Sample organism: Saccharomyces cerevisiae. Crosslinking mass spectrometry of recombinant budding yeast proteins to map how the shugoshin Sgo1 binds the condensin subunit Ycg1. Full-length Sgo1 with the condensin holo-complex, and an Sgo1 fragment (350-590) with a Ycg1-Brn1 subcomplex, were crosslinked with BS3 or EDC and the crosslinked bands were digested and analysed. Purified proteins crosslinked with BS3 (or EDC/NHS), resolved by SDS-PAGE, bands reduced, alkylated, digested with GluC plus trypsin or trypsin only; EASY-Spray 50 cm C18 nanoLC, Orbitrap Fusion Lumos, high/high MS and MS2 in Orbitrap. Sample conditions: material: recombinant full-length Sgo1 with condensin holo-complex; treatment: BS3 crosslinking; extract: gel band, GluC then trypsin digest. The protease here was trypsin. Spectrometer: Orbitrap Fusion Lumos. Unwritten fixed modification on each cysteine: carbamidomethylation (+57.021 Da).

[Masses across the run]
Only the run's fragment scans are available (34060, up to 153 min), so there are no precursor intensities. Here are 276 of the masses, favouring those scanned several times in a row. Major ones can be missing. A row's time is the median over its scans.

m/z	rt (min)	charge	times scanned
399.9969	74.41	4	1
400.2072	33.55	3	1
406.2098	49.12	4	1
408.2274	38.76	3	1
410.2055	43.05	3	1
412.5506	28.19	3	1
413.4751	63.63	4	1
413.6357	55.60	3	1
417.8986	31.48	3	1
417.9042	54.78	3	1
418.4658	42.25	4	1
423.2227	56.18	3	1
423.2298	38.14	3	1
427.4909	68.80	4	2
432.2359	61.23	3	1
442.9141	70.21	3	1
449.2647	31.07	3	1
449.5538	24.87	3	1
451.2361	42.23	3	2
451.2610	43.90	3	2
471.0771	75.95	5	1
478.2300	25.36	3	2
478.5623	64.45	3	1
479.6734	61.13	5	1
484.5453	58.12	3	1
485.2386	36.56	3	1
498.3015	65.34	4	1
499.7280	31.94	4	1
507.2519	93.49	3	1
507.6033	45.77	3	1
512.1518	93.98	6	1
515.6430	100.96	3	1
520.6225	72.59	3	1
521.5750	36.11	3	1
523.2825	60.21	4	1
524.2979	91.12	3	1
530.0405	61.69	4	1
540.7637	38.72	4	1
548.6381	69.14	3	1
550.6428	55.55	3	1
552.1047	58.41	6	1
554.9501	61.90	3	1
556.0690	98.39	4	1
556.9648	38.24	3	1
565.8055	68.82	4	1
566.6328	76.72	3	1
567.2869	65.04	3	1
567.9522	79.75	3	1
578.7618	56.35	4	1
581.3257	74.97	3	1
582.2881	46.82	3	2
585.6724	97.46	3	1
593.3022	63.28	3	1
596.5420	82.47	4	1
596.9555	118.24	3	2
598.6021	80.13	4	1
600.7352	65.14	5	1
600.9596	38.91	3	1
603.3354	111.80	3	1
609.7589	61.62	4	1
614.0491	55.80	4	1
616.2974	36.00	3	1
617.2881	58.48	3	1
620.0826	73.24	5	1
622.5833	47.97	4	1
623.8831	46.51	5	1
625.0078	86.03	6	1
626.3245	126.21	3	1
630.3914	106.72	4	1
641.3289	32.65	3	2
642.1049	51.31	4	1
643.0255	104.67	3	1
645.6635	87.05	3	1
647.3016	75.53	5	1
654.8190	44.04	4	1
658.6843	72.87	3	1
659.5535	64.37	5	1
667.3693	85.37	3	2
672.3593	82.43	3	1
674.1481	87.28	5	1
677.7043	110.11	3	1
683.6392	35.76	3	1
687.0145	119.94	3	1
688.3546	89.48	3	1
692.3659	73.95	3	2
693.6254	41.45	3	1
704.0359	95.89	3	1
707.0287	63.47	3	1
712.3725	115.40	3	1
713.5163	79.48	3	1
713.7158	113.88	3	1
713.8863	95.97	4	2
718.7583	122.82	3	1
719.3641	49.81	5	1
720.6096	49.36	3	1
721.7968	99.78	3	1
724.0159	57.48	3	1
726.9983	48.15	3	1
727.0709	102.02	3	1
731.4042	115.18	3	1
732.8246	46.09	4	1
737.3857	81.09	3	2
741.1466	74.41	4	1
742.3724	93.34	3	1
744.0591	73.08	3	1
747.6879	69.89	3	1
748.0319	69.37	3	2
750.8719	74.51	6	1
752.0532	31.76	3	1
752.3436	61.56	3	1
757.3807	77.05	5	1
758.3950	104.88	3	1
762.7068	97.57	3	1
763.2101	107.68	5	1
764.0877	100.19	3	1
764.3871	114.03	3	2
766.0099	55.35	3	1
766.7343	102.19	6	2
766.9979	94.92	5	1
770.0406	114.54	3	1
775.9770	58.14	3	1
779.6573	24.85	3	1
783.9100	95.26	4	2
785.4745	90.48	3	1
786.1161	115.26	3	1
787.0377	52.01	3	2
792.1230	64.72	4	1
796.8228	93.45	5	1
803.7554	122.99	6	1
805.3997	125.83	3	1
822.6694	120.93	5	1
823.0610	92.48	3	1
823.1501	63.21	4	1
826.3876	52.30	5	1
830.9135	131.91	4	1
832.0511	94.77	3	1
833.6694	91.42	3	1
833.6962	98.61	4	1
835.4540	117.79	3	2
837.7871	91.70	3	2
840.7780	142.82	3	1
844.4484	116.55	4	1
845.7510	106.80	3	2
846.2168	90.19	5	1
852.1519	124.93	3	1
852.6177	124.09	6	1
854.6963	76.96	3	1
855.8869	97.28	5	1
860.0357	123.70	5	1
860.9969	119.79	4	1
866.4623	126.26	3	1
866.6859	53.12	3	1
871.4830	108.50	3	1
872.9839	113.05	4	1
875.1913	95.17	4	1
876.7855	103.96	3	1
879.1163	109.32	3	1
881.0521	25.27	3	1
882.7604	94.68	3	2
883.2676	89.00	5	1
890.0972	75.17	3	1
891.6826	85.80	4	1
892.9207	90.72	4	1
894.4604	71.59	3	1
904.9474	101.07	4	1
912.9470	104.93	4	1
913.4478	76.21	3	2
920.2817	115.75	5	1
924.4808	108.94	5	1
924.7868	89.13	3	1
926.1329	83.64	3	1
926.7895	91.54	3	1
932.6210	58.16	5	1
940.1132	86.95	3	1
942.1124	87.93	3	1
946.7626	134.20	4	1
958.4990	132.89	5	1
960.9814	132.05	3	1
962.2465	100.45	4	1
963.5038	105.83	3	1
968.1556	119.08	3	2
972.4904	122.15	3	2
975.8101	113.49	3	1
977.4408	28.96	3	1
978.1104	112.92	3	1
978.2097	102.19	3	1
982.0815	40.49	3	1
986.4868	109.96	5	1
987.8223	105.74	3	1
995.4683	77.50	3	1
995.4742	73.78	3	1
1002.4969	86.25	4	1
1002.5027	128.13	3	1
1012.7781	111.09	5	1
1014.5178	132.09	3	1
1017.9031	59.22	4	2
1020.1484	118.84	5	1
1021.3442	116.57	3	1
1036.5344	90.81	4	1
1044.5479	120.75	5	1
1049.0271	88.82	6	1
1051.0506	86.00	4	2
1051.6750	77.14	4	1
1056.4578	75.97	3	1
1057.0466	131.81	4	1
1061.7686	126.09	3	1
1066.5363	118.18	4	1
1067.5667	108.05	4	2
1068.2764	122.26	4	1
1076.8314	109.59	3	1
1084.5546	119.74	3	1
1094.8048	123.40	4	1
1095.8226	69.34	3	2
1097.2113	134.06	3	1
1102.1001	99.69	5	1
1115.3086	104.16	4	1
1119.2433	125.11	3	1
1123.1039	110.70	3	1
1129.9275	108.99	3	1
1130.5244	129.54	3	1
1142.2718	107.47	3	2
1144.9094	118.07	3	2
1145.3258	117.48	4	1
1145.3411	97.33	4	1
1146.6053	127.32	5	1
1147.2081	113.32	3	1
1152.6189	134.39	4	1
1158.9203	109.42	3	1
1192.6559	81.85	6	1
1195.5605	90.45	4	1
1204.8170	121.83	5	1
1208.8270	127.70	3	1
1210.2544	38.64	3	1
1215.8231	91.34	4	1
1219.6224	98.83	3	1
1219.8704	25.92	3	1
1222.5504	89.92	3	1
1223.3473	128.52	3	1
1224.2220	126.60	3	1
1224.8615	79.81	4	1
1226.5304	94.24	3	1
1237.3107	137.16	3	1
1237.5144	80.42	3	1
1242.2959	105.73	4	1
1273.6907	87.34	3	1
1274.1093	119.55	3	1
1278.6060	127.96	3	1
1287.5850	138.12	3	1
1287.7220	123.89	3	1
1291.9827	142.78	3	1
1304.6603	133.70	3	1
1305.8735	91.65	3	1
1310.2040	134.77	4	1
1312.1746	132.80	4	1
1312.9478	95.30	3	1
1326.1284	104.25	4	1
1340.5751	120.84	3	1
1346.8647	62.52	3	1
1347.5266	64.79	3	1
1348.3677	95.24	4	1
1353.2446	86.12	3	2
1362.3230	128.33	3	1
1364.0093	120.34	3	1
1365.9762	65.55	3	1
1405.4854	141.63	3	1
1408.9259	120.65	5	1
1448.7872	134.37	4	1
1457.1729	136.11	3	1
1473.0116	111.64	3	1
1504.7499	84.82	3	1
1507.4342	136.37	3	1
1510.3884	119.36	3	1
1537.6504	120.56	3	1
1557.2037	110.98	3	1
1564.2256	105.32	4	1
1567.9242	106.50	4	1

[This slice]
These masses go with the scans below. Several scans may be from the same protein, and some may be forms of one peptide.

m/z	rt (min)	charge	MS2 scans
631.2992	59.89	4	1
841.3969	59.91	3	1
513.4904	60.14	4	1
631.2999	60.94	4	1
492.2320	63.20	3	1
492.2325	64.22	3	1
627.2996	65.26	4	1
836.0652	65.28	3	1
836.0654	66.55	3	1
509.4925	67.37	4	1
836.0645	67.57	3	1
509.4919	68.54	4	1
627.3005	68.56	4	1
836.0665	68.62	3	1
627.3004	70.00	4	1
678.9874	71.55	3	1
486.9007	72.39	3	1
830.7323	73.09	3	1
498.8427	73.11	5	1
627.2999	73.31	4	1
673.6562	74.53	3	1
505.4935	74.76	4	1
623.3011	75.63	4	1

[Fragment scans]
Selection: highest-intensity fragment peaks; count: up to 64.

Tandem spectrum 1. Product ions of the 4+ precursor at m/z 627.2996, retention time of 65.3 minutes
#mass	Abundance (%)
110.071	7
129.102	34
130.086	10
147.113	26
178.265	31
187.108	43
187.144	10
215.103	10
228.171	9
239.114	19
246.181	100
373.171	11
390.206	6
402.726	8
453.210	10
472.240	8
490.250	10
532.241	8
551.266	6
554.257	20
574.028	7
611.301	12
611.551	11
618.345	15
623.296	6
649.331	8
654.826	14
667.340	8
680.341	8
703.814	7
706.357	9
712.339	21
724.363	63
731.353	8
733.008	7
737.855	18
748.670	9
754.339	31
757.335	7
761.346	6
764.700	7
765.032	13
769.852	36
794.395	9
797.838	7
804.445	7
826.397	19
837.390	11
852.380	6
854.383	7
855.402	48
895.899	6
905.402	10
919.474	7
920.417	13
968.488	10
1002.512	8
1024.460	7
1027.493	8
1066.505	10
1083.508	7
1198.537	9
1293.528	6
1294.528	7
Putative IDs:
* DVTHTLGMLDDNKM(ox)DSVKEDVK (almost certain)
From: Structural maintenance of chromosomes protein 4 (SMC4, Q12267)
Assignments: 110.071 imm. H | 129.102 y1-H2O+ | 130.086 y1-NH3+ | 147.113 y1+ | 187.108 a2+ | 215.103 b2+ | 228.171 y2-H2O+ | 239.114 internal TH | 246.181 y2+ | 373.171 internal KED | 402.726 y7++ | 453.210 b4+ | 472.240 y4-H2O+ | 490.250 y4+ | 551.266 y14+++ | 554.257 b5+ | 611.301 precursor-CH4SO++++ | 611.551 precursor-CH4SO++++ isotope | 618.345 y5+ | 649.331 b6-H2O+ | 654.826 y11++ | 667.340 b6+ | 680.341 y12-CH4SO++ | 706.357 b7-H2O+ | 712.339 y12++ | 724.363 b7+ | 737.855 y13-CH4SO++ | 754.339 b20+++ | 761.346 y13-NH3++ | 764.700 y20+++ | 765.032 y20+++ isotope | 769.852 y13++ | 794.395 y14-CH4SO++ | 804.445 y7+ | 826.397 y14++ | 837.390 b8-H2O+ | 855.402 b8+ | 919.474 y8+ | 968.488 b9+ | 1002.512 y9-CH4SO+ | 1027.493 y18++ | 1066.505 y9+ | 1083.508 b10+ | 1198.537 b11+

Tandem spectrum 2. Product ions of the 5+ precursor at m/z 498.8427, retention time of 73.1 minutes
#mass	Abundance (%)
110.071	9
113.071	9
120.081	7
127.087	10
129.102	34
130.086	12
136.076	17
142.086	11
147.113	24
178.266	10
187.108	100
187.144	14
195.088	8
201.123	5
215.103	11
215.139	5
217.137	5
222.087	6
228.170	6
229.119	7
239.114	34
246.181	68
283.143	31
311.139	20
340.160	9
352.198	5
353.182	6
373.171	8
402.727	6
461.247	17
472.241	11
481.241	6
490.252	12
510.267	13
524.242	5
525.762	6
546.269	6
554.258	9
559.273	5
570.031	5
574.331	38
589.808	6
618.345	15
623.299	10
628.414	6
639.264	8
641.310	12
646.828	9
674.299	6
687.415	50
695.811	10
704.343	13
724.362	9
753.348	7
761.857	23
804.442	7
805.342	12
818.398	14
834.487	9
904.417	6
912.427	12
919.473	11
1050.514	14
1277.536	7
Against scan 1, this peptide measures about 15.99 Da lighter. The peaks in common include that scan's b7+, y1+, y2+, y4+, y5+, y7+, y7++ and y8+. Shifted by that mass, divided by the ion's charge: scan 1's y9+ to 1050.514, y11++ to 646.828, y12++ to 704.343, y13++ to 761.857, y14++ to 818.398.
Putative IDs:
* DVTHTLGMLDDNKMDSVKEDVK (almost certain)
From: Structural maintenance of chromosomes protein 4 (SMC4, Q12267)
Assignments: 110.071 imm. H | 129.102 y1-H2O+ | 130.086 y1-NH3+ | 147.113 y1+ | 187.108 a2+ | 187.144 internal TL-CO | 201.123 internal VT | 215.103 b2+ | 215.139 internal TL | 228.170 y2-H2O+ | 229.119 internal LD | 239.114 internal TH | 246.181 y2+ | 340.160 internal THT | 352.198 internal HTL | 373.171 internal KED | 402.727 y7++ | 472.241 y4-H2O+ | 490.252 y4+ | 525.762 y9++ | 554.258 b5+ | 589.808 y10++ | 618.345 y5+ | 623.299 precursor++++ | 646.828 y11++ | 704.343 y12++ | 724.362 b7+ | 753.348 y13-NH3++ | 761.857 y13++ | 804.442 y7+ | 818.398 y14++ | 912.427 y16++ | 919.473 y8+ | 1050.514 y9+

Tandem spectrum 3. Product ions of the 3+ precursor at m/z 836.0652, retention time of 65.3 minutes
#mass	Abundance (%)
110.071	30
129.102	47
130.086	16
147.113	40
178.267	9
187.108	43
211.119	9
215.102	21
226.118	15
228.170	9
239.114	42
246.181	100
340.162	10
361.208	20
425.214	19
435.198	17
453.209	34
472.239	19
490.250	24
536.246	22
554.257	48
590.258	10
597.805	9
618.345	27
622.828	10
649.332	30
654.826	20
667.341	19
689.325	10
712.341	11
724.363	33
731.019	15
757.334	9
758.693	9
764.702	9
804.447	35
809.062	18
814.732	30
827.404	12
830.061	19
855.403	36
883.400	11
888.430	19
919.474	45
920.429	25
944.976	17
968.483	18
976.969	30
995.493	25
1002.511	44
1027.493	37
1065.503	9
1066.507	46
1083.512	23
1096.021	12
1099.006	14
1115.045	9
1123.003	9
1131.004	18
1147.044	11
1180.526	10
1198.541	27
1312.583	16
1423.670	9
The same neutral mass as scan 1, at another charge and at about the same time. Recurring here: scan 1's y5+, y7+, y8+, y9+, y11++, y12++, y18++ and y20+++.
Putative IDs:
* DVTHTLGMLDDNKM(ox)DSVKEDVK (almost certain)
From: Structural maintenance of chromosomes protein 4 (SMC4, Q12267)
Assignments: 110.071 imm. H | 129.102 y1-H2O+ | 130.086 y1-NH3+ | 147.113 y1+ | 187.108 a2+ | 211.119 internal TH-CO | 215.102 b2+ | 228.170 y2-H2O+ | 239.114 internal TH | 246.181 y2+ | 340.162 internal THT | 361.208 y3+ | 425.214 a4+ | 435.198 b4-H2O+ | 453.209 b4+ | 472.239 y4-H2O+ | 490.250 y4+ | 536.246 b5-H2O+ | 554.257 b5+ | 597.805 y10++ | 618.345 y5+ | 622.828 y11-CH4SO++ | 649.332 b6-H2O+ | 654.826 y11++ | 667.341 b6+ | 712.341 y12++ | 724.363 b7+ | 731.019 y19+++ | 764.702 y20+++ | 804.447 y7+ | 814.732 precursor-CH4SO+++ | 827.404 a8+ | 830.061 precursor-H2O+++ | 855.403 b8+ | 883.400 y15-NH3++ | 888.430 y16-CH4SO++ | 919.474 y8+ | 920.429 y16++ | 968.483 b9+ | 976.969 y17++ | 995.493 y18-CH4SO++ | 1002.511 y9-CH4SO+ | 1027.493 y18++ | 1065.503 b10-H2O+ | 1066.507 y9+ | 1083.512 b10+ | 1096.021 y19++ | 1131.004 b20++ | 1198.541 b11+ | 1312.583 b12+ | 1423.670 y12+

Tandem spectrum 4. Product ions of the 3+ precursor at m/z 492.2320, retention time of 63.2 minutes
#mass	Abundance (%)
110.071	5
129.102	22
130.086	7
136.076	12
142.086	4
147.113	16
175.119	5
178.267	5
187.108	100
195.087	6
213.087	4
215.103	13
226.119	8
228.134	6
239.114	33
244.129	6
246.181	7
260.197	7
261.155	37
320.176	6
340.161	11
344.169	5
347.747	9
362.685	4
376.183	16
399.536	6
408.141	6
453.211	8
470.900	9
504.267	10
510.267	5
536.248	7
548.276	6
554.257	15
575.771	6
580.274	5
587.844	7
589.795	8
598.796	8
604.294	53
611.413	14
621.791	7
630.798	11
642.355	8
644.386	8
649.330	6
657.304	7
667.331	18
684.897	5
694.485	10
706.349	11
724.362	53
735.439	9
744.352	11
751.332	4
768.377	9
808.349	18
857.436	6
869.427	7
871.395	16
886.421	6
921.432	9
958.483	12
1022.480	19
Compared with scan 1, this peptide measures about 1031.50 Da lighter. The peaks in common include that scan's b2+, b4+, b5+, b7+ and y1+.
Putative IDs:
* DVTHTLGM(ox)LDDNK (almost certain)
From: Structural maintenance of chromosomes protein 4 (SMC4, Q12267)
Assignments: 110.071 imm. H | 129.102 y1-H2O+ | 130.086 y1-NH3+ | 147.113 y1+ | 187.108 a2+ | 215.103 b2+ | 239.114 internal TH | 244.129 y2-NH3+ | 261.155 y2+ | 340.161 internal THT | 362.685 b7++ | 376.183 y3+ | 453.211 b4+ | 470.900 precursor-CH4SO+++ | 536.248 b5-H2O+ | 548.276 y10-CH4SO++ | 554.257 b5+ | 580.274 y10++ | 598.796 y11-CH4SO++ | 604.294 y5+ | 621.791 y11-H2O++ | 630.798 y11++ | 649.330 b6-H2O+ | 706.349 b7-H2O+ | 724.362 b7+ | 744.352 y7-CH4SO+ | 751.332 y6+ | 808.349 y7+ | 857.436 y8-CH4SO+ | 871.395 b8+ | 921.432 y8+ | 958.483 y9-CH4SO+ | 1022.480 y9+

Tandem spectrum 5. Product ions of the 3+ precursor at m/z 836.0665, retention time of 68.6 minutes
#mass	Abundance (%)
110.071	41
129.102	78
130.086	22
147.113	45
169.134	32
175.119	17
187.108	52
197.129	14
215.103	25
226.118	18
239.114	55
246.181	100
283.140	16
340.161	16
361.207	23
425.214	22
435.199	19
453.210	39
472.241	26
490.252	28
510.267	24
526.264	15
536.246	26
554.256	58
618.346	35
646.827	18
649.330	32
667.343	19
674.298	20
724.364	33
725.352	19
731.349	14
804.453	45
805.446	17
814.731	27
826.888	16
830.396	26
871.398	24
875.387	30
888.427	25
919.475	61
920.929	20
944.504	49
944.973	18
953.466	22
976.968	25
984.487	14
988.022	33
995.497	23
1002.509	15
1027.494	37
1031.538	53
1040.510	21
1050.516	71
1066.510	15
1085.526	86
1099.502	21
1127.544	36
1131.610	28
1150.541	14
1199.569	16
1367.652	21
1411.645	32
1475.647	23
Same precursor as scan 3, but 3 min later. A modification may sit on another residue here, which would move the fragments between the two sites. Shared peaks include that scan's y2+, y3+, y4+, y5+, y7+, y8+, y17++ and y18++.
Putative IDs:
* DVTHTLGM(ox)LDDNKMDSVKEDVK (almost certain)
From: Structural maintenance of chromosomes protein 4 (SMC4, Q12267)
Assignments: 110.071 imm. H | 129.102 y1-H2O+ | 130.086 y1-NH3+ | 147.113 y1+ | 187.108 a2+ | 215.103 b2+ | 239.114 internal TH | 246.181 y2+ | 340.161 internal THT | 361.207 y3+ | 425.214 a4+ | 435.199 b4-H2O+ | 453.210 b4+ | 472.241 y4-H2O+ | 490.252 y4+ | 526.264 a5+ | 536.246 b5-H2O+ | 554.256 b5+ | 618.346 y5+ | 646.827 y11++ | 649.330 b6-H2O+ | 667.343 b6+ | 724.364 b7+ | 804.453 y7+ | 814.731 precursor-CH4SO+++ | 830.396 precursor-NH3+++ | 871.398 b8+ | 919.475 y8+ | 944.973 y17-CH4SO++ | 976.968 y17++ | 984.487 b9+ | 995.497 y18-CH4SO++ | 1027.494 y18++ | 1050.516 y9+ | 1099.502 b10+ | 1150.541 b11-CH4SO+

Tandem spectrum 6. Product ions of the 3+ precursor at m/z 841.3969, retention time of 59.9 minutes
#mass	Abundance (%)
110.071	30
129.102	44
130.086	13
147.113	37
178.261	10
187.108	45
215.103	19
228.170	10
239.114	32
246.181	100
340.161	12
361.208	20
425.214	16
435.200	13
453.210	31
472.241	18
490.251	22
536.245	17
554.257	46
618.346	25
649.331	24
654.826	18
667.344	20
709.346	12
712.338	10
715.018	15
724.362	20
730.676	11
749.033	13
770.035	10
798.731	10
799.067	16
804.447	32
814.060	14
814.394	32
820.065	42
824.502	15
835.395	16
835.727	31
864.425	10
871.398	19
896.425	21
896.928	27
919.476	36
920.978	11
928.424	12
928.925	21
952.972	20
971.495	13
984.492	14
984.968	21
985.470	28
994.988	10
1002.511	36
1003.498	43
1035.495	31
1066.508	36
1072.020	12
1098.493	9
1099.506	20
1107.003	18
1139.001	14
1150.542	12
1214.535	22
Against scan 5, the neutral mass is about 15.99 Da heavier. Recurring here: scan 5's b10+, y1+, y2+, y3+, y4+, y5+, y7+ and y8+. Shifted by that mass, divided by the ion's charge: scan 5's y9+ to 1066.508, y11++ to 654.826, y17++ to 984.968, y18++ to 1035.495.
Putative IDs:
* DVTHTLGM(ox)LDDNKM(ox)DSVKEDVK (almost certain)
From: Structural maintenance of chromosomes protein 4 (SMC4, Q12267)
Assignments: 110.071 imm. H | 129.102 y1-H2O+ | 130.086 y1-NH3+ | 147.113 y1+ | 187.108 a2+ | 215.103 b2+ | 228.170 y2-H2O+ | 239.114 internal TH | 246.181 y2+ | 340.161 internal THT | 361.208 y3+ | 425.214 a4+ | 435.200 b4-H2O+ | 453.210 b4+ | 472.241 y4-H2O+ | 490.251 y4+ | 536.245 b5-H2O+ | 554.257 b5+ | 618.346 y5+ | 649.331 b6-H2O+ | 654.826 y11++ | 667.344 b6+ | 712.338 y12++ | 724.362 b7+ | 770.035 y20+++ | 804.447 y7+ | 820.065 precursor-CH4SO+++ | 835.395 precursor-H2O+++ | 835.727 precursor-NH3+++ | 871.398 b8+ | 896.425 y16-CH4SO++ | 896.928 y16-CH4SO++ isotope | 919.476 y8+ | 928.424 y16++ | 928.925 y16++ isotope | 952.972 y17-CH4SO++ | 984.968 y17++ | 985.470 y17++ isotope | 1002.511 y9-CH4SO+ | 1003.498 y18-CH4SO++ | 1035.495 y18++ | 1066.508 y9+ | 1099.506 b10+ | 1139.001 b20++ | 1150.542 b11-CH4SO+ | 1214.535 b11+

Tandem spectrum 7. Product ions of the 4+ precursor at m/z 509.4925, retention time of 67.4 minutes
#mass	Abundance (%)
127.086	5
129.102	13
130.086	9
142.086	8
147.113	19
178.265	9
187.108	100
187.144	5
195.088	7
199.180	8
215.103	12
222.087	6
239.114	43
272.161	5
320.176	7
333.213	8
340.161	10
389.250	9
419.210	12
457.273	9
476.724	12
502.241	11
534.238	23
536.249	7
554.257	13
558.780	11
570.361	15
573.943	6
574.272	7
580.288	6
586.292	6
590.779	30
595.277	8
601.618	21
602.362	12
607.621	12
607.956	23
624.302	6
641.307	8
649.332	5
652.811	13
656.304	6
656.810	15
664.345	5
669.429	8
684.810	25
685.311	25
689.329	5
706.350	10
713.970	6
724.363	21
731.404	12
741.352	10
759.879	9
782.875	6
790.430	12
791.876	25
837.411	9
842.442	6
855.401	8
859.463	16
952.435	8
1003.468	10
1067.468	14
Compared with scan 1, the neutral mass is about 471.23 Da lighter. The peaks in common include that scan's b2+, b5+, b7+, b8+ and y1+. Shifted by that mass, divided by the ion's charge: that scan's y7+ to 333.213 (y3+ here), y9+ to 595.277 (y5+ here), y11++ to 419.210 (y7++ here), y12++ to 476.724 (y8++ here), y13++ to 534.238 (y9++ here).
Putative IDs:
* DVTHTLGMLDDNKM(ox)DSVK (almost certain)
From: Structural maintenance of chromosomes protein 4 (SMC4, Q12267)
Assignments: 129.102 y1-H2O+ | 130.086 y1-NH3+ | 147.113 y1+ | 187.108 a2+ | 215.103 b2+ | 239.114 internal TH | 272.161 internal TLG | 333.213 y3+ | 340.161 internal THT | 419.210 y7++ | 476.724 y8++ | 502.241 y9-CH4SO++ | 534.238 y9++ | 536.249 b5-H2O+ | 554.257 b5+ | 558.780 y10-CH4SO++ | 573.943 y15+++ | 574.272 y15+++ isotope | 590.779 y10++ | 595.277 y5+ | 607.621 y16+++ | 607.956 y16+++ isotope | 624.302 y11-CH4SO++ | 649.332 b6-H2O+ | 652.811 y12-CH4SO++ | 656.304 y11++ | 684.810 y12++ | 685.311 y12++ isotope | 706.350 b7-H2O+ | 724.363 b7+ | 741.352 y13++ | 759.879 y14-CH4SO++ | 782.875 y14-H2O++ | 791.876 y14++ | 837.411 y7+ | 855.401 b8+ | 952.435 y8+ | 1003.468 y9-CH4SO+ | 1067.468 y9+
Probably mixed in: KISQLVQENVTLR (3+, m/z 509.97): 389.250 y3+ | 457.273 b4+ | 570.361 b5+ | 602.362 y5+ | 669.429 b6+ | 731.404 y6+ | 859.463 y7+

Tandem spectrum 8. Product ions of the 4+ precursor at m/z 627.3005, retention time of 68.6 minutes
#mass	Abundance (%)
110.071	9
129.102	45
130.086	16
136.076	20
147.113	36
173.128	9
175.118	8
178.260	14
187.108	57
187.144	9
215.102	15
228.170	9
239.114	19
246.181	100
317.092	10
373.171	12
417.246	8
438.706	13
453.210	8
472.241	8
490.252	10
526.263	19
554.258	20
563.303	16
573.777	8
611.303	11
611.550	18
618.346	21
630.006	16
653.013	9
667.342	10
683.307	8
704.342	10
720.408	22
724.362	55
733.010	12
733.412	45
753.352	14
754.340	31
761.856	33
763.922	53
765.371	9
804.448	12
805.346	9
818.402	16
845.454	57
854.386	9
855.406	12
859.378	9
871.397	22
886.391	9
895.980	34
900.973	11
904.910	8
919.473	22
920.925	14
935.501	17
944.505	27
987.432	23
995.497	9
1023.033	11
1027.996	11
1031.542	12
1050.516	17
Same neutral mass as scan 3, in a different charge state, but 3 min later. A modification may sit on another residue here, which would move the fragments between the two sites. The peaks in common include that scan's b6+, b7+, y1+, y2+, y4+, y5+, y7+ and y8+.
Putative IDs:
* DVTHTLGM(ox)LDDNKMDSVKEDVK (almost certain)
From: Structural maintenance of chromosomes protein 4 (SMC4, Q12267)
Assignments: 110.071 imm. H | 129.102 y1-H2O+ | 130.086 y1-NH3+ | 147.113 y1+ | 187.108 a2+ | 215.102 b2+ | 228.170 y2-H2O+ | 239.114 internal TH | 246.181 y2+ | 373.171 internal KED | 453.210 b4+ | 472.241 y4-H2O+ | 490.252 y4+ | 526.263 a5+ | 554.258 b5+ | 573.777 y20++++ | 611.303 precursor-CH4SO++++ | 611.550 precursor-CH4SO++++ isotope | 618.346 y5+ | 667.342 b6+ | 704.342 y12++ | 724.362 b7+ | 754.340 b20+++ | 761.856 y13++ | 804.448 y7+ | 818.402 y14++ | 871.397 b8+ | 886.391 b16-H2O++ | 919.473 y8+ | 1050.516 y9+

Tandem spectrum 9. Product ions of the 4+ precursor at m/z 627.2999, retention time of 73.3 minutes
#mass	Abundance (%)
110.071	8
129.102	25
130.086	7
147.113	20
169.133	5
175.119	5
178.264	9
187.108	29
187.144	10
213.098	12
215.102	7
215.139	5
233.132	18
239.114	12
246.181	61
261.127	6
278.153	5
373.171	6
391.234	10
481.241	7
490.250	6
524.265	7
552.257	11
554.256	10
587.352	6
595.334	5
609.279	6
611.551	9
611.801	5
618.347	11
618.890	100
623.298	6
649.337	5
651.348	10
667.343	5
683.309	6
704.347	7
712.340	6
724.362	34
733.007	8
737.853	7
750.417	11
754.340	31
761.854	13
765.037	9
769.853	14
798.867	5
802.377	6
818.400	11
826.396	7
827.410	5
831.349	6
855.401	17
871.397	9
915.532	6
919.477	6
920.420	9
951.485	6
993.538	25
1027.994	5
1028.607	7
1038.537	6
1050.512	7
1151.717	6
The same precursor as scan 1, but 8 min later. A modification may sit on another residue here, which would move the fragments between the two sites. Shared peaks include scan 1's b6+, b7+, b20+++, y1+, y2+, y4+, y5+ and y8+.
Putative IDs:
* DVTHTLGM(ox)LDDNKMDSVKEDVK (about even)
* DVTHTLGMLDDNKM(ox)DSVKEDVK (about even)
From: Structural maintenance of chromosomes protein 4 (SMC4, Q12267)
Assignments (top candidate): 110.071 imm. H | 129.102 y1-H2O+ | 130.086 y1-NH3+ | 147.113 y1+ | 187.108 a2+ | 215.102 b2+ | 246.181 y2+ | 373.171 internal KED | 490.250 y4+ | 554.256 b5+ | 618.347 y5+ | 667.343 b6+ | 704.347 y12++ | 724.362 b7+ | 754.340 b20+++ | 761.854 y13++ | 818.400 y14++ | 871.397 b8+ | 919.477 y8+ | 920.420 y16++ | 1050.512 y9+

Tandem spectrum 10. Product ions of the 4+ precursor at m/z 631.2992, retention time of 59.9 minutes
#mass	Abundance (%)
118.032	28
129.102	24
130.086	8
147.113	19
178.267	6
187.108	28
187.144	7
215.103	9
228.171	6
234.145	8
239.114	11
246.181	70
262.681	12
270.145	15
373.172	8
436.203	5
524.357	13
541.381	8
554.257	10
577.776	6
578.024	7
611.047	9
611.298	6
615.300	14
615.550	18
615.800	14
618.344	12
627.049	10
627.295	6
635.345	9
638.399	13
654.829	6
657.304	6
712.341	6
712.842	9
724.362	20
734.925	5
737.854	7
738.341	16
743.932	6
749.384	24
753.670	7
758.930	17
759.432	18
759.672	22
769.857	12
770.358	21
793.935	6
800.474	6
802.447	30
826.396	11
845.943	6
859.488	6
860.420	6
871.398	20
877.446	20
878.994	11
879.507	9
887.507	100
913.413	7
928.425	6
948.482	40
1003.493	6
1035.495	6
Same neutral mass as scan 6, at another charge and at about the same time. Recurring here: that scan's b8+, y1+, y2+, y5+, y11++, y12++, y16++ and y18++.
Putative IDs:
* DVTHTLGM(ox)LDDNKM(ox)DSVKEDVK (almost certain)
From: Structural maintenance of chromosomes protein 4 (SMC4, Q12267)
Assignments: 129.102 y1-H2O+ | 130.086 y1-NH3+ | 147.113 y1+ | 187.108 a2+ | 215.103 b2+ | 228.171 y2-H2O+ | 246.181 y2+ | 373.172 internal KED | 436.203 b8++ | 554.257 b5+ | 577.776 y20++++ | 578.024 y20++++ isotope | 615.300 precursor-CH4SO++++ | 615.550 precursor-CH4SO++++ isotope | 615.800 precursor-CH4SO++++ 2nd isotope | 618.344 y5+ | 627.049 precursor-NH3++++ | 627.295 precursor-NH3++++ isotope | 654.829 y11++ | 712.341 y12++ | 712.842 y12++ isotope | 724.362 b7+ | 737.854 y13-CH4SO++ | 759.672 b20+++ | 769.857 y13++ | 770.358 y13++ isotope | 826.396 y14++ | 871.398 b8+ | 928.425 y16++ | 1003.493 y18-CH4SO++ | 1035.495 y18++

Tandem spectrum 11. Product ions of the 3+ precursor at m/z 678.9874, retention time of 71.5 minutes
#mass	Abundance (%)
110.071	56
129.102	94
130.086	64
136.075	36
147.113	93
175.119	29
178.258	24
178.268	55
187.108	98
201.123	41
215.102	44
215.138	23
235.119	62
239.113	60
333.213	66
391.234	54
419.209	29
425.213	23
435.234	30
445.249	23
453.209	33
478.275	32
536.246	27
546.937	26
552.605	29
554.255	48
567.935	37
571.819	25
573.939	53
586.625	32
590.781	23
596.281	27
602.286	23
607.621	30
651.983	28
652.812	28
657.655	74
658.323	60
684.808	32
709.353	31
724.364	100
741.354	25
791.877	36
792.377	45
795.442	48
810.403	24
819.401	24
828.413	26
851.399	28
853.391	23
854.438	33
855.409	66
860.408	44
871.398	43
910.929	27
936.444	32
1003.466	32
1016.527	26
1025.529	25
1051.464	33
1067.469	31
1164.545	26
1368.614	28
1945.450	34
The same neutral mass as scan 7, in a different charge state, but 4 min later. The peaks in common include that scan's y7++, y9+, y10++, y12++, y13++, y14++, y15+++ and y16+++.
Putative IDs:
* DVTHTLGMLDDNKM(ox)DSVK (more likely than not)
* DVTHTLGM(ox)LDDNKMDSVK (less likely)
From: Structural maintenance of chromosomes protein 4 (SMC4, Q12267)
Assignments (top candidate): 110.071 imm. H | 129.102 y1-H2O+ | 130.086 y1-NH3+ | 147.113 y1+ | 187.108 a2+ | 215.102 b2+ | 333.213 y3+ | 419.209 y7++ | 425.213 a4+ | 453.209 b4+ | 536.246 b5-H2O+ | 554.255 b5+ | 573.939 y15+++ | 590.781 y10++ | 607.621 y16+++ | 652.812 y12-CH4SO++ | 657.655 precursor-CH4SO+++ | 684.808 y12++ | 709.353 y13-CH4SO++ | 724.364 b7+ | 741.354 y13++ | 791.877 y14++ | 792.377 y14++ isotope | 819.401 y7-H2O+ | 851.399 y15-H2O++ | 855.409 b8+ | 860.408 y15++ | 910.929 y16++ | 1003.466 y9-CH4SO+ | 1067.469 y9+ | 1368.614 y12+

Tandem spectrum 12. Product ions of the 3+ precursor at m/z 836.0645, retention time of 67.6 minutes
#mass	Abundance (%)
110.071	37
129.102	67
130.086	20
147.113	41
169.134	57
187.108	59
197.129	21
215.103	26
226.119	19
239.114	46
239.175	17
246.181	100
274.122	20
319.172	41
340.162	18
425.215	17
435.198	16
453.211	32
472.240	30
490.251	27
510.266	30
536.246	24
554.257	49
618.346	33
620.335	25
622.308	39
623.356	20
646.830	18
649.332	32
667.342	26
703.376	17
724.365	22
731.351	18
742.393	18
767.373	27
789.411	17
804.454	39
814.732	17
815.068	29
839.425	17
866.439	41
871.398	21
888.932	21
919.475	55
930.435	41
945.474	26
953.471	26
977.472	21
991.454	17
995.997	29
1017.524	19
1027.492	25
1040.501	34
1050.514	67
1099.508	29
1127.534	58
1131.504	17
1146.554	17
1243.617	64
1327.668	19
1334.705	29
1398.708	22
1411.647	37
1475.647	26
The same neutral mass as scan 8, in a different charge state. Recurring here: scan 8's b8+, y1+, y2+, y4+, y5+, y7+, y8+ and y9+.
Putative IDs:
* DVTHTLGM(ox)LDDNKMDSVKEDVK (almost certain)
From: Structural maintenance of chromosomes protein 4 (SMC4, Q12267)
Assignments: 110.071 imm. H | 129.102 y1-H2O+ | 130.086 y1-NH3+ | 147.113 y1+ | 187.108 a2+ | 215.103 b2+ | 239.114 internal TH | 246.181 y2+ | 340.162 internal THT | 425.215 a4+ | 435.198 b4-H2O+ | 453.211 b4+ | 472.240 y4-H2O+ | 490.251 y4+ | 536.246 b5-H2O+ | 554.257 b5+ | 618.346 y5+ | 646.830 y11++ | 649.332 b6-H2O+ | 667.342 b6+ | 724.365 b7+ | 804.454 y7+ | 814.732 precursor-CH4SO+++ | 815.068 precursor-CH4SO+++ isotope | 871.398 b8+ | 919.475 y8+ | 1027.492 y18++ | 1050.514 y9+ | 1099.508 b10+ | 1146.554 y20++

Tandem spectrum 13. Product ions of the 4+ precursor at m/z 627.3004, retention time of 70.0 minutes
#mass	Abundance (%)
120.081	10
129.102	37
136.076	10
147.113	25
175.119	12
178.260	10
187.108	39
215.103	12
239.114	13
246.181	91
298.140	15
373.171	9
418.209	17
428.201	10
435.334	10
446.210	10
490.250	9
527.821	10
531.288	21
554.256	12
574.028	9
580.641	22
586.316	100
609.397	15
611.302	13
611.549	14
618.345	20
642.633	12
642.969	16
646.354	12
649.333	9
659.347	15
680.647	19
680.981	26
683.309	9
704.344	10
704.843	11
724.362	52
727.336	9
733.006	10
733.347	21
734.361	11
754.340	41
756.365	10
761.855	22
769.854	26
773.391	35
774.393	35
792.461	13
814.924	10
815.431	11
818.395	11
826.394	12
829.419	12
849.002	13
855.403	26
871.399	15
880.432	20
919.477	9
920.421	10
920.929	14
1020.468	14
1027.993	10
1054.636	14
Same precursor as scan 8. A modification may sit on another residue here, which would move the fragments between the two sites. Recurring here: scan 8's b5+, b7+, b20+++, y1+, y2+, y4+, y5+ and y8+.
Putative IDs:
* DVTHTLGMLDDNKM(ox)DSVKEDVK (more likely than not)
* DVTHTLGM(ox)LDDNKMDSVKEDVK (less likely)
From: Structural maintenance of chromosomes protein 4 (SMC4, Q12267)
Assignments (top candidate): 129.102 y1-H2O+ | 147.113 y1+ | 187.108 a2+ | 215.103 b2+ | 246.181 y2+ | 298.140 b3-H2O+ | 373.171 internal KED | 428.201 b8++ | 490.250 y4+ | 554.256 b5+ | 611.302 precursor-CH4SO++++ | 611.549 precursor-CH4SO++++ isotope | 618.345 y5+ | 649.333 b6-H2O+ | 724.362 b7+ | 754.340 b20+++ | 769.854 y13++ | 826.394 y14++ | 855.403 b8+ | 919.477 y8+ | 920.421 y16++ | 920.929 y16++ isotope

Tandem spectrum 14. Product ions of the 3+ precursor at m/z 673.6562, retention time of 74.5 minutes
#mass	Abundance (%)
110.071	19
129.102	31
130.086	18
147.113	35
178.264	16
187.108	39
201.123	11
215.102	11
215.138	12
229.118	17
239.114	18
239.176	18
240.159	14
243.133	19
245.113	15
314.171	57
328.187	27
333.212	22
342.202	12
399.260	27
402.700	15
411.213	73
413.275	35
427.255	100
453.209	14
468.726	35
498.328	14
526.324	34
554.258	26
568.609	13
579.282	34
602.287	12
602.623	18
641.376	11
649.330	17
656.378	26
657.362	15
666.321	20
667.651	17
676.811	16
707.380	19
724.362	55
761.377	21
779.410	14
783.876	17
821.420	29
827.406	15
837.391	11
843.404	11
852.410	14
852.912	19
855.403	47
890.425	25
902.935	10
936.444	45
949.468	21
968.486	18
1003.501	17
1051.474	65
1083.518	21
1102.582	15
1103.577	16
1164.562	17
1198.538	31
Against scan 7, this peptide measures about 15.99 Da lighter. The peaks in common include scan 7's b2+, b5+, b7+, b8+, y1+ and y3+. Shifted by that mass, divided by the ion's charge: scan 7's y5+ to 579.282, y7+ to 821.420, y7++ to 411.213, y8+ to 936.444, y8++ to 468.726.
Putative IDs:
* DVTHTLGMLDDNKMDSVK (almost certain)
From: Structural maintenance of chromosomes protein 4 (SMC4, Q12267)
Assignments: 110.071 imm. H | 129.102 y1-H2O+ | 130.086 y1-NH3+ | 147.113 y1+ | 187.108 a2+ | 201.123 internal VT | 215.102 b2+ | 215.138 internal TL | 229.118 internal LD | 239.114 internal TH | 333.212 y3+ | 402.700 y7-NH3++ | 411.213 y7++ | 453.209 b4+ | 468.726 y8++ | 554.258 b5+ | 568.609 y15+++ | 579.282 y5+ | 602.287 y16+++ | 602.623 y16+++ isotope | 649.330 b6-H2O+ | 667.651 precursor-H2O+++ | 676.811 y12++ | 707.380 y6+ | 724.362 b7+ | 783.876 y14++ | 821.420 y7+ | 827.406 a8+ | 837.391 b8-H2O+ | 843.404 y15-H2O++ | 852.410 y15++ | 852.912 y15++ isotope | 855.403 b8+ | 902.935 y16++ | 936.444 y8+ | 968.486 b9+ | 1051.474 y9+ | 1083.518 b10+ | 1164.562 y10+ | 1198.538 b11+

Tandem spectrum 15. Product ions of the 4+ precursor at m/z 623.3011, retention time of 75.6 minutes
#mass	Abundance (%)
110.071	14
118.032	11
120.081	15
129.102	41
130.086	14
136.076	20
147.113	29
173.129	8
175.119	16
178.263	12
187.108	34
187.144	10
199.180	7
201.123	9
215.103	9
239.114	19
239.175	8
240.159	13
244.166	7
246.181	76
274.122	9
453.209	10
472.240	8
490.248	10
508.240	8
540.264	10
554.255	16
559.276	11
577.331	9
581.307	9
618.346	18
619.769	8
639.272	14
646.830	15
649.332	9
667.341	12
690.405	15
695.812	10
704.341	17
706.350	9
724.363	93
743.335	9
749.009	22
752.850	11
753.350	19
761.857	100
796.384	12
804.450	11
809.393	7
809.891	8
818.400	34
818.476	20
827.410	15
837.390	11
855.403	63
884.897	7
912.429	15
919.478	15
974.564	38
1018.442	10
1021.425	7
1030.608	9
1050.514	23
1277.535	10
Same neutral mass as scan 2, in a different charge state, but 3 min later. The peaks in common include that scan's y7+, y8+, y9+, y11++, y12++, y13++, y14++ and y16++.
Putative IDs:
* DVTHTLGMLDDNKMDSVKEDVK (almost certain)
From: Structural maintenance of chromosomes protein 4 (SMC4, Q12267)
Assignments: 110.071 imm. H | 129.102 y1-H2O+ | 130.086 y1-NH3+ | 147.113 y1+ | 173.129 internal VT-CO | 187.108 a2+ | 201.123 internal VT | 215.103 b2+ | 239.114 internal TH | 246.181 y2+ | 453.209 b4+ | 472.240 y4-H2O+ | 490.248 y4+ | 508.240 y13+++ | 554.255 b5+ | 618.346 y5+ | 646.830 y11++ | 649.332 b6-H2O+ | 667.341 b6+ | 704.341 y12++ | 706.350 b7-H2O+ | 724.363 b7+ | 749.009 b20+++ | 752.850 y13-H2O++ | 753.350 y13-NH3++ | 761.857 y13++ | 804.450 y7+ | 809.393 y14-H2O++ | 809.891 y14-NH3++ | 818.400 y14++ | 827.410 a8+ | 837.390 b8-H2O+ | 855.403 b8+ | 912.429 y16++ | 919.478 y8+ | 1050.514 y9+

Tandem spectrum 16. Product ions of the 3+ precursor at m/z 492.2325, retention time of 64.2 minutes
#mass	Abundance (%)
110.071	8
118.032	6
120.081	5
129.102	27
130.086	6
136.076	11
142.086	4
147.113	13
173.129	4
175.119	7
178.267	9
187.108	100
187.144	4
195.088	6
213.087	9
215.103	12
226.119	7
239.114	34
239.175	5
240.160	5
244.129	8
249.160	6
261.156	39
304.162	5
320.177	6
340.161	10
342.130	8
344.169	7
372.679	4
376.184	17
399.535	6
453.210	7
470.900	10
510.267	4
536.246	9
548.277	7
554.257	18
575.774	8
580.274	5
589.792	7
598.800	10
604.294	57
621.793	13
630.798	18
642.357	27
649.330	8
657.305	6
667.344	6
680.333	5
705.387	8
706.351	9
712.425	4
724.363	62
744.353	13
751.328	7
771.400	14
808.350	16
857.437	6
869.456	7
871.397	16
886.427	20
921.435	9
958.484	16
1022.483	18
The same precursor as scan 4. Recurring here: scan 4's y3+, y5+, y6+, y7+, y8+, y9+, y10++ and y11++.
Putative IDs:
* DVTHTLGM(ox)LDDNK (almost certain)
From: Structural maintenance of chromosomes protein 4 (SMC4, Q12267)
Assignments: 110.071 imm. H | 129.102 y1-H2O+ | 130.086 y1-NH3+ | 147.113 y1+ | 187.108 a2+ | 215.103 b2+ | 239.114 internal TH | 244.129 y2-NH3+ | 261.156 y2+ | 340.161 internal THT | 376.184 y3+ | 453.210 b4+ | 470.900 precursor-CH4SO+++ | 536.246 b5-H2O+ | 548.277 y10-CH4SO++ | 554.257 b5+ | 580.274 y10++ | 598.800 y11-CH4SO++ | 604.294 y5+ | 621.793 y11-H2O++ | 630.798 y11++ | 649.330 b6-H2O+ | 667.344 b6+ | 680.333 y12++ | 706.351 b7-H2O+ | 724.363 b7+ | 744.353 y7-CH4SO+ | 751.328 y6+ | 808.350 y7+ | 857.437 y8-CH4SO+ | 871.397 b8+ | 921.435 y8+ | 958.484 y9-CH4SO+ | 1022.483 y9+

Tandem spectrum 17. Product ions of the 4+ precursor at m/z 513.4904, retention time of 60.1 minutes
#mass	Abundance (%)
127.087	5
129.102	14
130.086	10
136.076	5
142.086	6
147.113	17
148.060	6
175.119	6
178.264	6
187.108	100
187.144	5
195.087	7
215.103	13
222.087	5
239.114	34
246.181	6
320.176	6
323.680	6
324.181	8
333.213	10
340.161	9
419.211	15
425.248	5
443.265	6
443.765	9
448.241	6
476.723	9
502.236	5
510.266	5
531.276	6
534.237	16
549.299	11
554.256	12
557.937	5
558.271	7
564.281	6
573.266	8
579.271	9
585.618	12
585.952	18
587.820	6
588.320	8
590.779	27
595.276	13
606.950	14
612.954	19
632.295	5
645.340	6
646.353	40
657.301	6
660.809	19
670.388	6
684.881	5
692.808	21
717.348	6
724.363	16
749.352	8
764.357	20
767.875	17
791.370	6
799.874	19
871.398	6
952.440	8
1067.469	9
Relative to scan 7, this peptide measures about 15.99 Da heavier. Shared peaks include scan 7's y3+, y5+, y7++, y8+, y8++, y9+, y9++ and y10++. Moved by the same mass, divided by the ion's charge: that scan's b8+ to 871.398, y12++ to 692.808, y13++ to 749.352, y14++ to 799.874, y15+++ to 579.271.
Putative IDs:
* DVTHTLGM(ox)LDDNKM(ox)DSVK (almost certain)
From: Structural maintenance of chromosomes protein 4 (SMC4, Q12267)
Assignments: 129.102 y1-H2O+ | 130.086 y1-NH3+ | 147.113 y1+ | 187.108 a2+ | 215.103 b2+ | 239.114 internal TH | 246.181 y2+ | 333.213 y3+ | 340.161 internal THT | 419.211 y7++ | 448.241 y4+ | 476.723 y8++ | 502.236 y9-CH4SO++ | 531.276 y5-CH4SO+ | 534.237 y9++ | 554.256 b5+ | 579.271 y15+++ | 590.779 y10++ | 595.276 y5+ | 612.954 y16+++ | 660.809 y12-CH4SO++ | 692.808 y12++ | 717.348 y13-CH4SO++ | 724.363 b7+ | 749.352 y13++ | 767.875 y14-CH4SO++ | 799.874 y14++ | 871.398 b8+ | 952.440 y8+ | 1067.469 y9+

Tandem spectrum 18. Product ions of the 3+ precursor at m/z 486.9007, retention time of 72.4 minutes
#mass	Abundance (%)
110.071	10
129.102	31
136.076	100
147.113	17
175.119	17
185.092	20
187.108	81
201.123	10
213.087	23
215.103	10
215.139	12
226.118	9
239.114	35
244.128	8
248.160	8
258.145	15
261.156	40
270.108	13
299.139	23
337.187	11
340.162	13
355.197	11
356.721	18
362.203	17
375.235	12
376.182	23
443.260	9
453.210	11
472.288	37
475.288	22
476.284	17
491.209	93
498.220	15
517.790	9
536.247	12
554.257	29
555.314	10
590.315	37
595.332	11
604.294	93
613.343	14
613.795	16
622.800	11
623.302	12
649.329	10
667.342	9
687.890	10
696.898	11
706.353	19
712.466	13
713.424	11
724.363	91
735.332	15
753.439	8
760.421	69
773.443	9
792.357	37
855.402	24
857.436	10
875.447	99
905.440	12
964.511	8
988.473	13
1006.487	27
Relative to scan 4, this peptide measures about 15.99 Da lighter. The peaks in common include scan 4's b2+, b4+, b5+, b7+, y1+, y2+, y3+ and y5+. Moved by the same mass: scan 4's b8+ to 855.402, y6+ to 735.332, y7+ to 792.357, y8+ to 905.440, y9+ to 1006.487.
Putative IDs:
* DVTHTLGMLDDNK (almost certain)
From: Structural maintenance of chromosomes protein 4 (SMC4, Q12267)
Assignments: 110.071 imm. H | 129.102 y1-H2O+ | 147.113 y1+ | 187.108 a2+ | 201.123 internal VT | 215.103 b2+ | 215.139 internal TL | 239.114 internal TH | 244.128 y2-NH3+ | 261.156 y2+ | 340.162 internal THT | 376.182 y3+ | 453.210 b4+ | 491.209 y4+ | 536.247 b5-H2O+ | 554.257 b5+ | 604.294 y5+ | 613.795 y11-H2O++ | 622.800 y11++ | 623.302 y11++ isotope | 649.329 b6-H2O+ | 667.342 b6+ | 706.353 b7-H2O+ | 724.363 b7+ | 735.332 y6+ | 792.357 y7+ | 855.402 b8+ | 905.440 y8+ | 988.473 y9-H2O+ | 1006.487 y9+

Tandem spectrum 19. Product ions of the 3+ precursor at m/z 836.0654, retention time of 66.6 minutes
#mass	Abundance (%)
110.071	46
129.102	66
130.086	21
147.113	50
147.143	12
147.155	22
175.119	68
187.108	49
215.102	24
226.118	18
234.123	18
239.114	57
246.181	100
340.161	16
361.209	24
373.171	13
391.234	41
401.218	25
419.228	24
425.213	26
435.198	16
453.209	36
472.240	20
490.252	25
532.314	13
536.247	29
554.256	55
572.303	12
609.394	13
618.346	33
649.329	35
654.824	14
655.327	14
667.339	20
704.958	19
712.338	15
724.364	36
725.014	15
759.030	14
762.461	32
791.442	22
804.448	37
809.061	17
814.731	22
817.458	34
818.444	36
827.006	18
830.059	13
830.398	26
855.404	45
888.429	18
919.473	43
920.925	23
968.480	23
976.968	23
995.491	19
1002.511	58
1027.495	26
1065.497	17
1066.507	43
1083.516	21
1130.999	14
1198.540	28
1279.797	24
The same precursor as scan 3. Recurring here: scan 3's y5+, y7+, y8+, y9+, y11++, y12++, y17++ and y18++.
Putative IDs:
* DVTHTLGMLDDNKM(ox)DSVKEDVK (almost certain)
From: Structural maintenance of chromosomes protein 4 (SMC4, Q12267)
Assignments: 110.071 imm. H | 129.102 y1-H2O+ | 130.086 y1-NH3+ | 147.113 y1+ | 187.108 a2+ | 215.102 b2+ | 239.114 internal TH | 246.181 y2+ | 340.161 internal THT | 361.209 y3+ | 373.171 internal KED | 425.213 a4+ | 435.198 b4-H2O+ | 453.209 b4+ | 472.240 y4-H2O+ | 490.252 y4+ | 536.247 b5-H2O+ | 554.256 b5+ | 618.346 y5+ | 649.329 b6-H2O+ | 654.824 y11++ | 655.327 y11++ isotope | 667.339 b6+ | 712.338 y12++ | 724.364 b7+ | 804.448 y7+ | 814.731 precursor-CH4SO+++ | 830.059 precursor-H2O+++ | 830.398 precursor-NH3+++ | 855.404 b8+ | 919.473 y8+ | 968.480 b9+ | 976.968 y17++ | 995.491 y18-CH4SO++ | 1002.511 y9-CH4SO+ | 1027.495 y18++ | 1065.497 b10-H2O+ | 1066.507 y9+ | 1083.516 b10+ | 1130.999 b20++ | 1198.540 b11+

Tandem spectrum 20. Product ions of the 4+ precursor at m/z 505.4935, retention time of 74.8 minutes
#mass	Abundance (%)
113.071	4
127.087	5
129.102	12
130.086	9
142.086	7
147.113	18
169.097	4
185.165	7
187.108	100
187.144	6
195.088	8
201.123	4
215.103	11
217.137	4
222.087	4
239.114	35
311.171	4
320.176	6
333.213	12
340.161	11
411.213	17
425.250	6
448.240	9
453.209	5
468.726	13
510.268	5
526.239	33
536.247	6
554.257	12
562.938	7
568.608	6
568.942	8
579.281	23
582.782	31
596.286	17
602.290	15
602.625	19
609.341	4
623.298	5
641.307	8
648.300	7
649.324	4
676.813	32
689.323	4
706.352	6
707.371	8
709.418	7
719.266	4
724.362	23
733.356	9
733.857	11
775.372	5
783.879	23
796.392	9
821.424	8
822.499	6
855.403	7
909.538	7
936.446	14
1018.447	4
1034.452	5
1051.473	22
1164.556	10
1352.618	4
Same neutral mass as scan 14, in a different charge state and at about the same time. The peaks in common include scan 14's y8+, y8++, y9+, y10+, y12++, y14++, y15+++ and y16+++.
Putative IDs:
* DVTHTLGMLDDNKMDSVK (almost certain)
From: Structural maintenance of chromosomes protein 4 (SMC4, Q12267)
Assignments: 129.102 y1-H2O+ | 130.086 y1-NH3+ | 147.113 y1+ | 187.108 a2+ | 201.123 internal VT | 215.103 b2+ | 239.114 internal TH | 333.213 y3+ | 340.161 internal THT | 411.213 y7++ | 448.240 y4+ | 453.209 b4+ | 468.726 y8++ | 526.239 y9++ | 536.247 b5-H2O+ | 554.257 b5+ | 568.608 y15+++ | 568.942 y15+++ isotope | 579.281 y5+ | 582.782 y10++ | 602.290 y16+++ | 602.625 y16+++ isotope | 648.300 y11++ | 649.324 b6-H2O+ | 676.813 y12++ | 706.352 b7-H2O+ | 707.371 y6+ | 724.362 b7+ | 733.356 y13++ | 733.857 y13++ isotope | 775.372 y14-NH3++ | 783.879 y14++ | 821.424 y7+ | 855.403 b8+ | 936.446 y8+ | 1034.452 y9-NH3+ | 1051.473 y9+ | 1164.556 y10+ | 1352.618 y12+

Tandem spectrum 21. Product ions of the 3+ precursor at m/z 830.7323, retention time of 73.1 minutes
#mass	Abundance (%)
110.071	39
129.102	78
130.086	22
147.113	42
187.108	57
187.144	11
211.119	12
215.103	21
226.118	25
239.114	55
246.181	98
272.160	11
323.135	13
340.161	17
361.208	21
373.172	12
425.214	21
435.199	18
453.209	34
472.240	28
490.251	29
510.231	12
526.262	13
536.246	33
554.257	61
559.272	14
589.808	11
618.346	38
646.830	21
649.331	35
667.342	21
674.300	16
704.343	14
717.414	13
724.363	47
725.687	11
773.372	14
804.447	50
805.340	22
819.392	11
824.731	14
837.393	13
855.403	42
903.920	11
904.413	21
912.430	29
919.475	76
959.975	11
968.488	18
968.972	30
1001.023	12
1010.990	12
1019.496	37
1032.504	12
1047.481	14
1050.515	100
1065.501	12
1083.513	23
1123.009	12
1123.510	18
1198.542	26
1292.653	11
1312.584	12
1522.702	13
Same neutral mass as scan 15, at another charge, but 3 min earlier. The peaks in common include scan 15's y4+, y5+, y7+, y8+, y9+, y11++, y12++ and y16++.
Putative IDs:
* DVTHTLGMLDDNKMDSVKEDVK (almost certain)
From: Structural maintenance of chromosomes protein 4 (SMC4, Q12267)
Assignments: 110.071 imm. H | 129.102 y1-H2O+ | 130.086 y1-NH3+ | 147.113 y1+ | 187.108 a2+ | 211.119 internal TH-CO | 215.103 b2+ | 239.114 internal TH | 246.181 y2+ | 272.160 internal TLG | 340.161 internal THT | 361.208 y3+ | 373.172 internal KED | 425.214 a4+ | 435.199 b4-H2O+ | 453.209 b4+ | 472.240 y4-H2O+ | 490.251 y4+ | 526.262 a5+ | 536.246 b5-H2O+ | 554.257 b5+ | 589.808 y10++ | 618.346 y5+ | 646.830 y11++ | 649.331 b6-H2O+ | 667.342 b6+ | 704.343 y12++ | 717.414 y6+ | 724.363 b7+ | 725.687 y19+++ | 804.447 y7+ | 824.731 precursor-H2O+++ | 837.393 b8-H2O+ | 855.403 b8+ | 903.920 y16-NH3++ | 912.430 y16++ | 919.475 y8+ | 959.975 y17-H2O++ | 968.488 b9+ | 968.972 y17++ | 1010.990 y18-NH3++ | 1019.496 y18++ | 1032.504 y9-H2O+ | 1050.515 y9+ | 1065.501 b19++ | 1083.513 b10+ | 1123.009 b20++ | 1123.510 b20++ isotope | 1198.542 b11+ | 1292.653 y11+ | 1312.584 b12+ | 1522.702 y13+

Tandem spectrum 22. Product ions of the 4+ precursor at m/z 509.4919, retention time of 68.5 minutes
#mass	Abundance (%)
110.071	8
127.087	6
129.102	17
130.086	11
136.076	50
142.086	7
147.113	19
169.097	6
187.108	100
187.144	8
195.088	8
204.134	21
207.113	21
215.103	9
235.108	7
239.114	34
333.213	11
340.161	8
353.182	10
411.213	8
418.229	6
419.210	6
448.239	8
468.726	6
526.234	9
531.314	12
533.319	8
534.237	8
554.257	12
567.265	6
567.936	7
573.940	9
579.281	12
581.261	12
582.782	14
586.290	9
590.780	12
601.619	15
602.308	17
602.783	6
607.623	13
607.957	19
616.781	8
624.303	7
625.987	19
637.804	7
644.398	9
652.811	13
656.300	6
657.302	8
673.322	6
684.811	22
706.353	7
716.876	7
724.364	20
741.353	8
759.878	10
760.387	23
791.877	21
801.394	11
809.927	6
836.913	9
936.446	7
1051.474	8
Same precursor as scan 7. A modification may sit on another residue here, which would move the fragments between the two sites. The peaks in common include that scan's y1+, y3+, y11++, y12++, y13++, y14++, y15+++ and y16+++.
Putative IDs:
* DVTHTLGM(ox)LDDNKMDSVK (almost certain)
From: Structural maintenance of chromosomes protein 4 (SMC4, Q12267)
Assignments: 110.071 imm. H | 129.102 y1-H2O+ | 130.086 y1-NH3+ | 147.113 y1+ | 187.108 a2+ | 215.103 b2+ | 239.114 internal TH | 333.213 y3+ | 340.161 internal THT | 411.213 y7++ | 448.239 y4+ | 468.726 y8++ | 554.257 b5+ | 573.940 y15+++ | 579.281 y5+ | 582.782 y10++ | 607.623 y16+++ | 607.957 y16+++ isotope | 624.303 y11-CH4SO++ | 652.811 y12-CH4SO++ | 656.300 y11++ | 684.811 y12++ | 706.353 b7-H2O+ | 724.364 b7+ | 741.353 y13++ | 759.878 y14-CH4SO++ | 791.877 y14++ | 936.446 y8+ | 1051.474 y9+

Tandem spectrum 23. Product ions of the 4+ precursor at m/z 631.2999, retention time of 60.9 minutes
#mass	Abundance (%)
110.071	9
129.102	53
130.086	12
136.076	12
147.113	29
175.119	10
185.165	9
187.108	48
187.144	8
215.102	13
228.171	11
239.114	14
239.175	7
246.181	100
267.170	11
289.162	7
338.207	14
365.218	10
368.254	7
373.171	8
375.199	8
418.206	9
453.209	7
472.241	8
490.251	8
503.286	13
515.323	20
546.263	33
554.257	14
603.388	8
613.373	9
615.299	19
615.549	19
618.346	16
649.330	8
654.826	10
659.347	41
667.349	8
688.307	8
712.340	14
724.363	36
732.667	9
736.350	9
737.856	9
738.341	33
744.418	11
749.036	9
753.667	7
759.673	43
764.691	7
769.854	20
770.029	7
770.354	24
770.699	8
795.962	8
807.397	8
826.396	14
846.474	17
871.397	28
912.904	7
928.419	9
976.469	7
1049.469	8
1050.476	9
Same neutral mass as scan 6, at another charge. Shared peaks include scan 6's y1+, y2+, y4+, y5+, y11++, y12++, y16++ and y20+++.
Putative IDs:
* DVTHTLGM(ox)LDDNKM(ox)DSVKEDVK (almost certain)
From: Structural maintenance of chromosomes protein 4 (SMC4, Q12267)
Assignments: 110.071 imm. H | 129.102 y1-H2O+ | 130.086 y1-NH3+ | 147.113 y1+ | 187.108 a2+ | 215.102 b2+ | 228.171 y2-H2O+ | 239.114 internal TH | 246.181 y2+ | 373.171 internal KED | 453.209 b4+ | 472.241 y4-H2O+ | 490.251 y4+ | 554.257 b5+ | 615.299 precursor-CH4SO++++ | 615.549 precursor-CH4SO++++ isotope | 618.346 y5+ | 649.330 b6-H2O+ | 654.826 y11++ | 712.340 y12++ | 724.363 b7+ | 736.350 y19+++ | 737.856 y13-CH4SO++ | 759.673 b20+++ | 769.854 y13++ | 770.029 y20+++ | 770.354 y13++ isotope | 807.397 b8-CH4SO+ | 826.396 y14++ | 871.397 b8+ | 928.419 y16++

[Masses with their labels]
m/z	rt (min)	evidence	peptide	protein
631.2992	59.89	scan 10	DVTHTLGM(ox)LDDNKM(ox)DSVKEDVK	SMC4
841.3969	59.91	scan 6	DVTHTLGM(ox)LDDNKM(ox)DSVKEDVK	SMC4
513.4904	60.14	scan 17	DVTHTLGM(ox)LDDNKM(ox)DSVK	SMC4
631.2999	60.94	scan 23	DVTHTLGM(ox)LDDNKM(ox)DSVKEDVK	SMC4
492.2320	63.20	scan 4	DVTHTLGM(ox)LDDNK	SMC4
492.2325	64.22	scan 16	DVTHTLGM(ox)LDDNK	SMC4
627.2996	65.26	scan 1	DVTHTLGMLDDNKM(ox)DSVKEDVK	SMC4
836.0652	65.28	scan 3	DVTHTLGMLDDNKM(ox)DSVKEDVK	SMC4
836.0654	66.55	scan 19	DVTHTLGMLDDNKM(ox)DSVKEDVK	SMC4
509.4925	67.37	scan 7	DVTHTLGMLDDNKM(ox)DSVK	SMC4
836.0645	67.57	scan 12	DVTHTLGM(ox)LDDNKMDSVKEDVK	SMC4
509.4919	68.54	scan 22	DVTHTLGM(ox)LDDNKMDSVK	SMC4
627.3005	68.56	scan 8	DVTHTLGM(ox)LDDNKMDSVKEDVK	SMC4
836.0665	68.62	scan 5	DVTHTLGM(ox)LDDNKMDSVKEDVK	SMC4
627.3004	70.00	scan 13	DVTHTLGMLDDNKM(ox)DSVKEDVK (site uncertain)	SMC4
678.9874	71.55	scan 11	DVTHTLGMLDDNKM(ox)DSVK (site uncertain)	SMC4
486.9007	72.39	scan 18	DVTHTLGMLDDNK	SMC4
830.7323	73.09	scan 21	DVTHTLGMLDDNKMDSVKEDVK	SMC4
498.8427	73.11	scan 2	DVTHTLGMLDDNKMDSVKEDVK	SMC4
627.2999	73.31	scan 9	DVTHTLGM(ox)LDDNKMDSVKEDVK (site uncertain)	SMC4
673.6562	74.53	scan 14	DVTHTLGMLDDNKMDSVK	SMC4
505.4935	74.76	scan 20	DVTHTLGMLDDNKMDSVK	SMC4
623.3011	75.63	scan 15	DVTHTLGMLDDNKMDSVKEDVK	SMC4

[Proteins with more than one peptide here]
- Scans 1, 2, 3, 4, 5, 6, 7, 8, 9, 10, 11, 12, 13, 14, 15, 16, 17, 18, 19, 20, 21, 22 and 23: 3 peptides of Structural maintenance of chromosomes protein 4 (SMC4, Q12267). These scans cover residues 1121-1142 of its 1418 residues.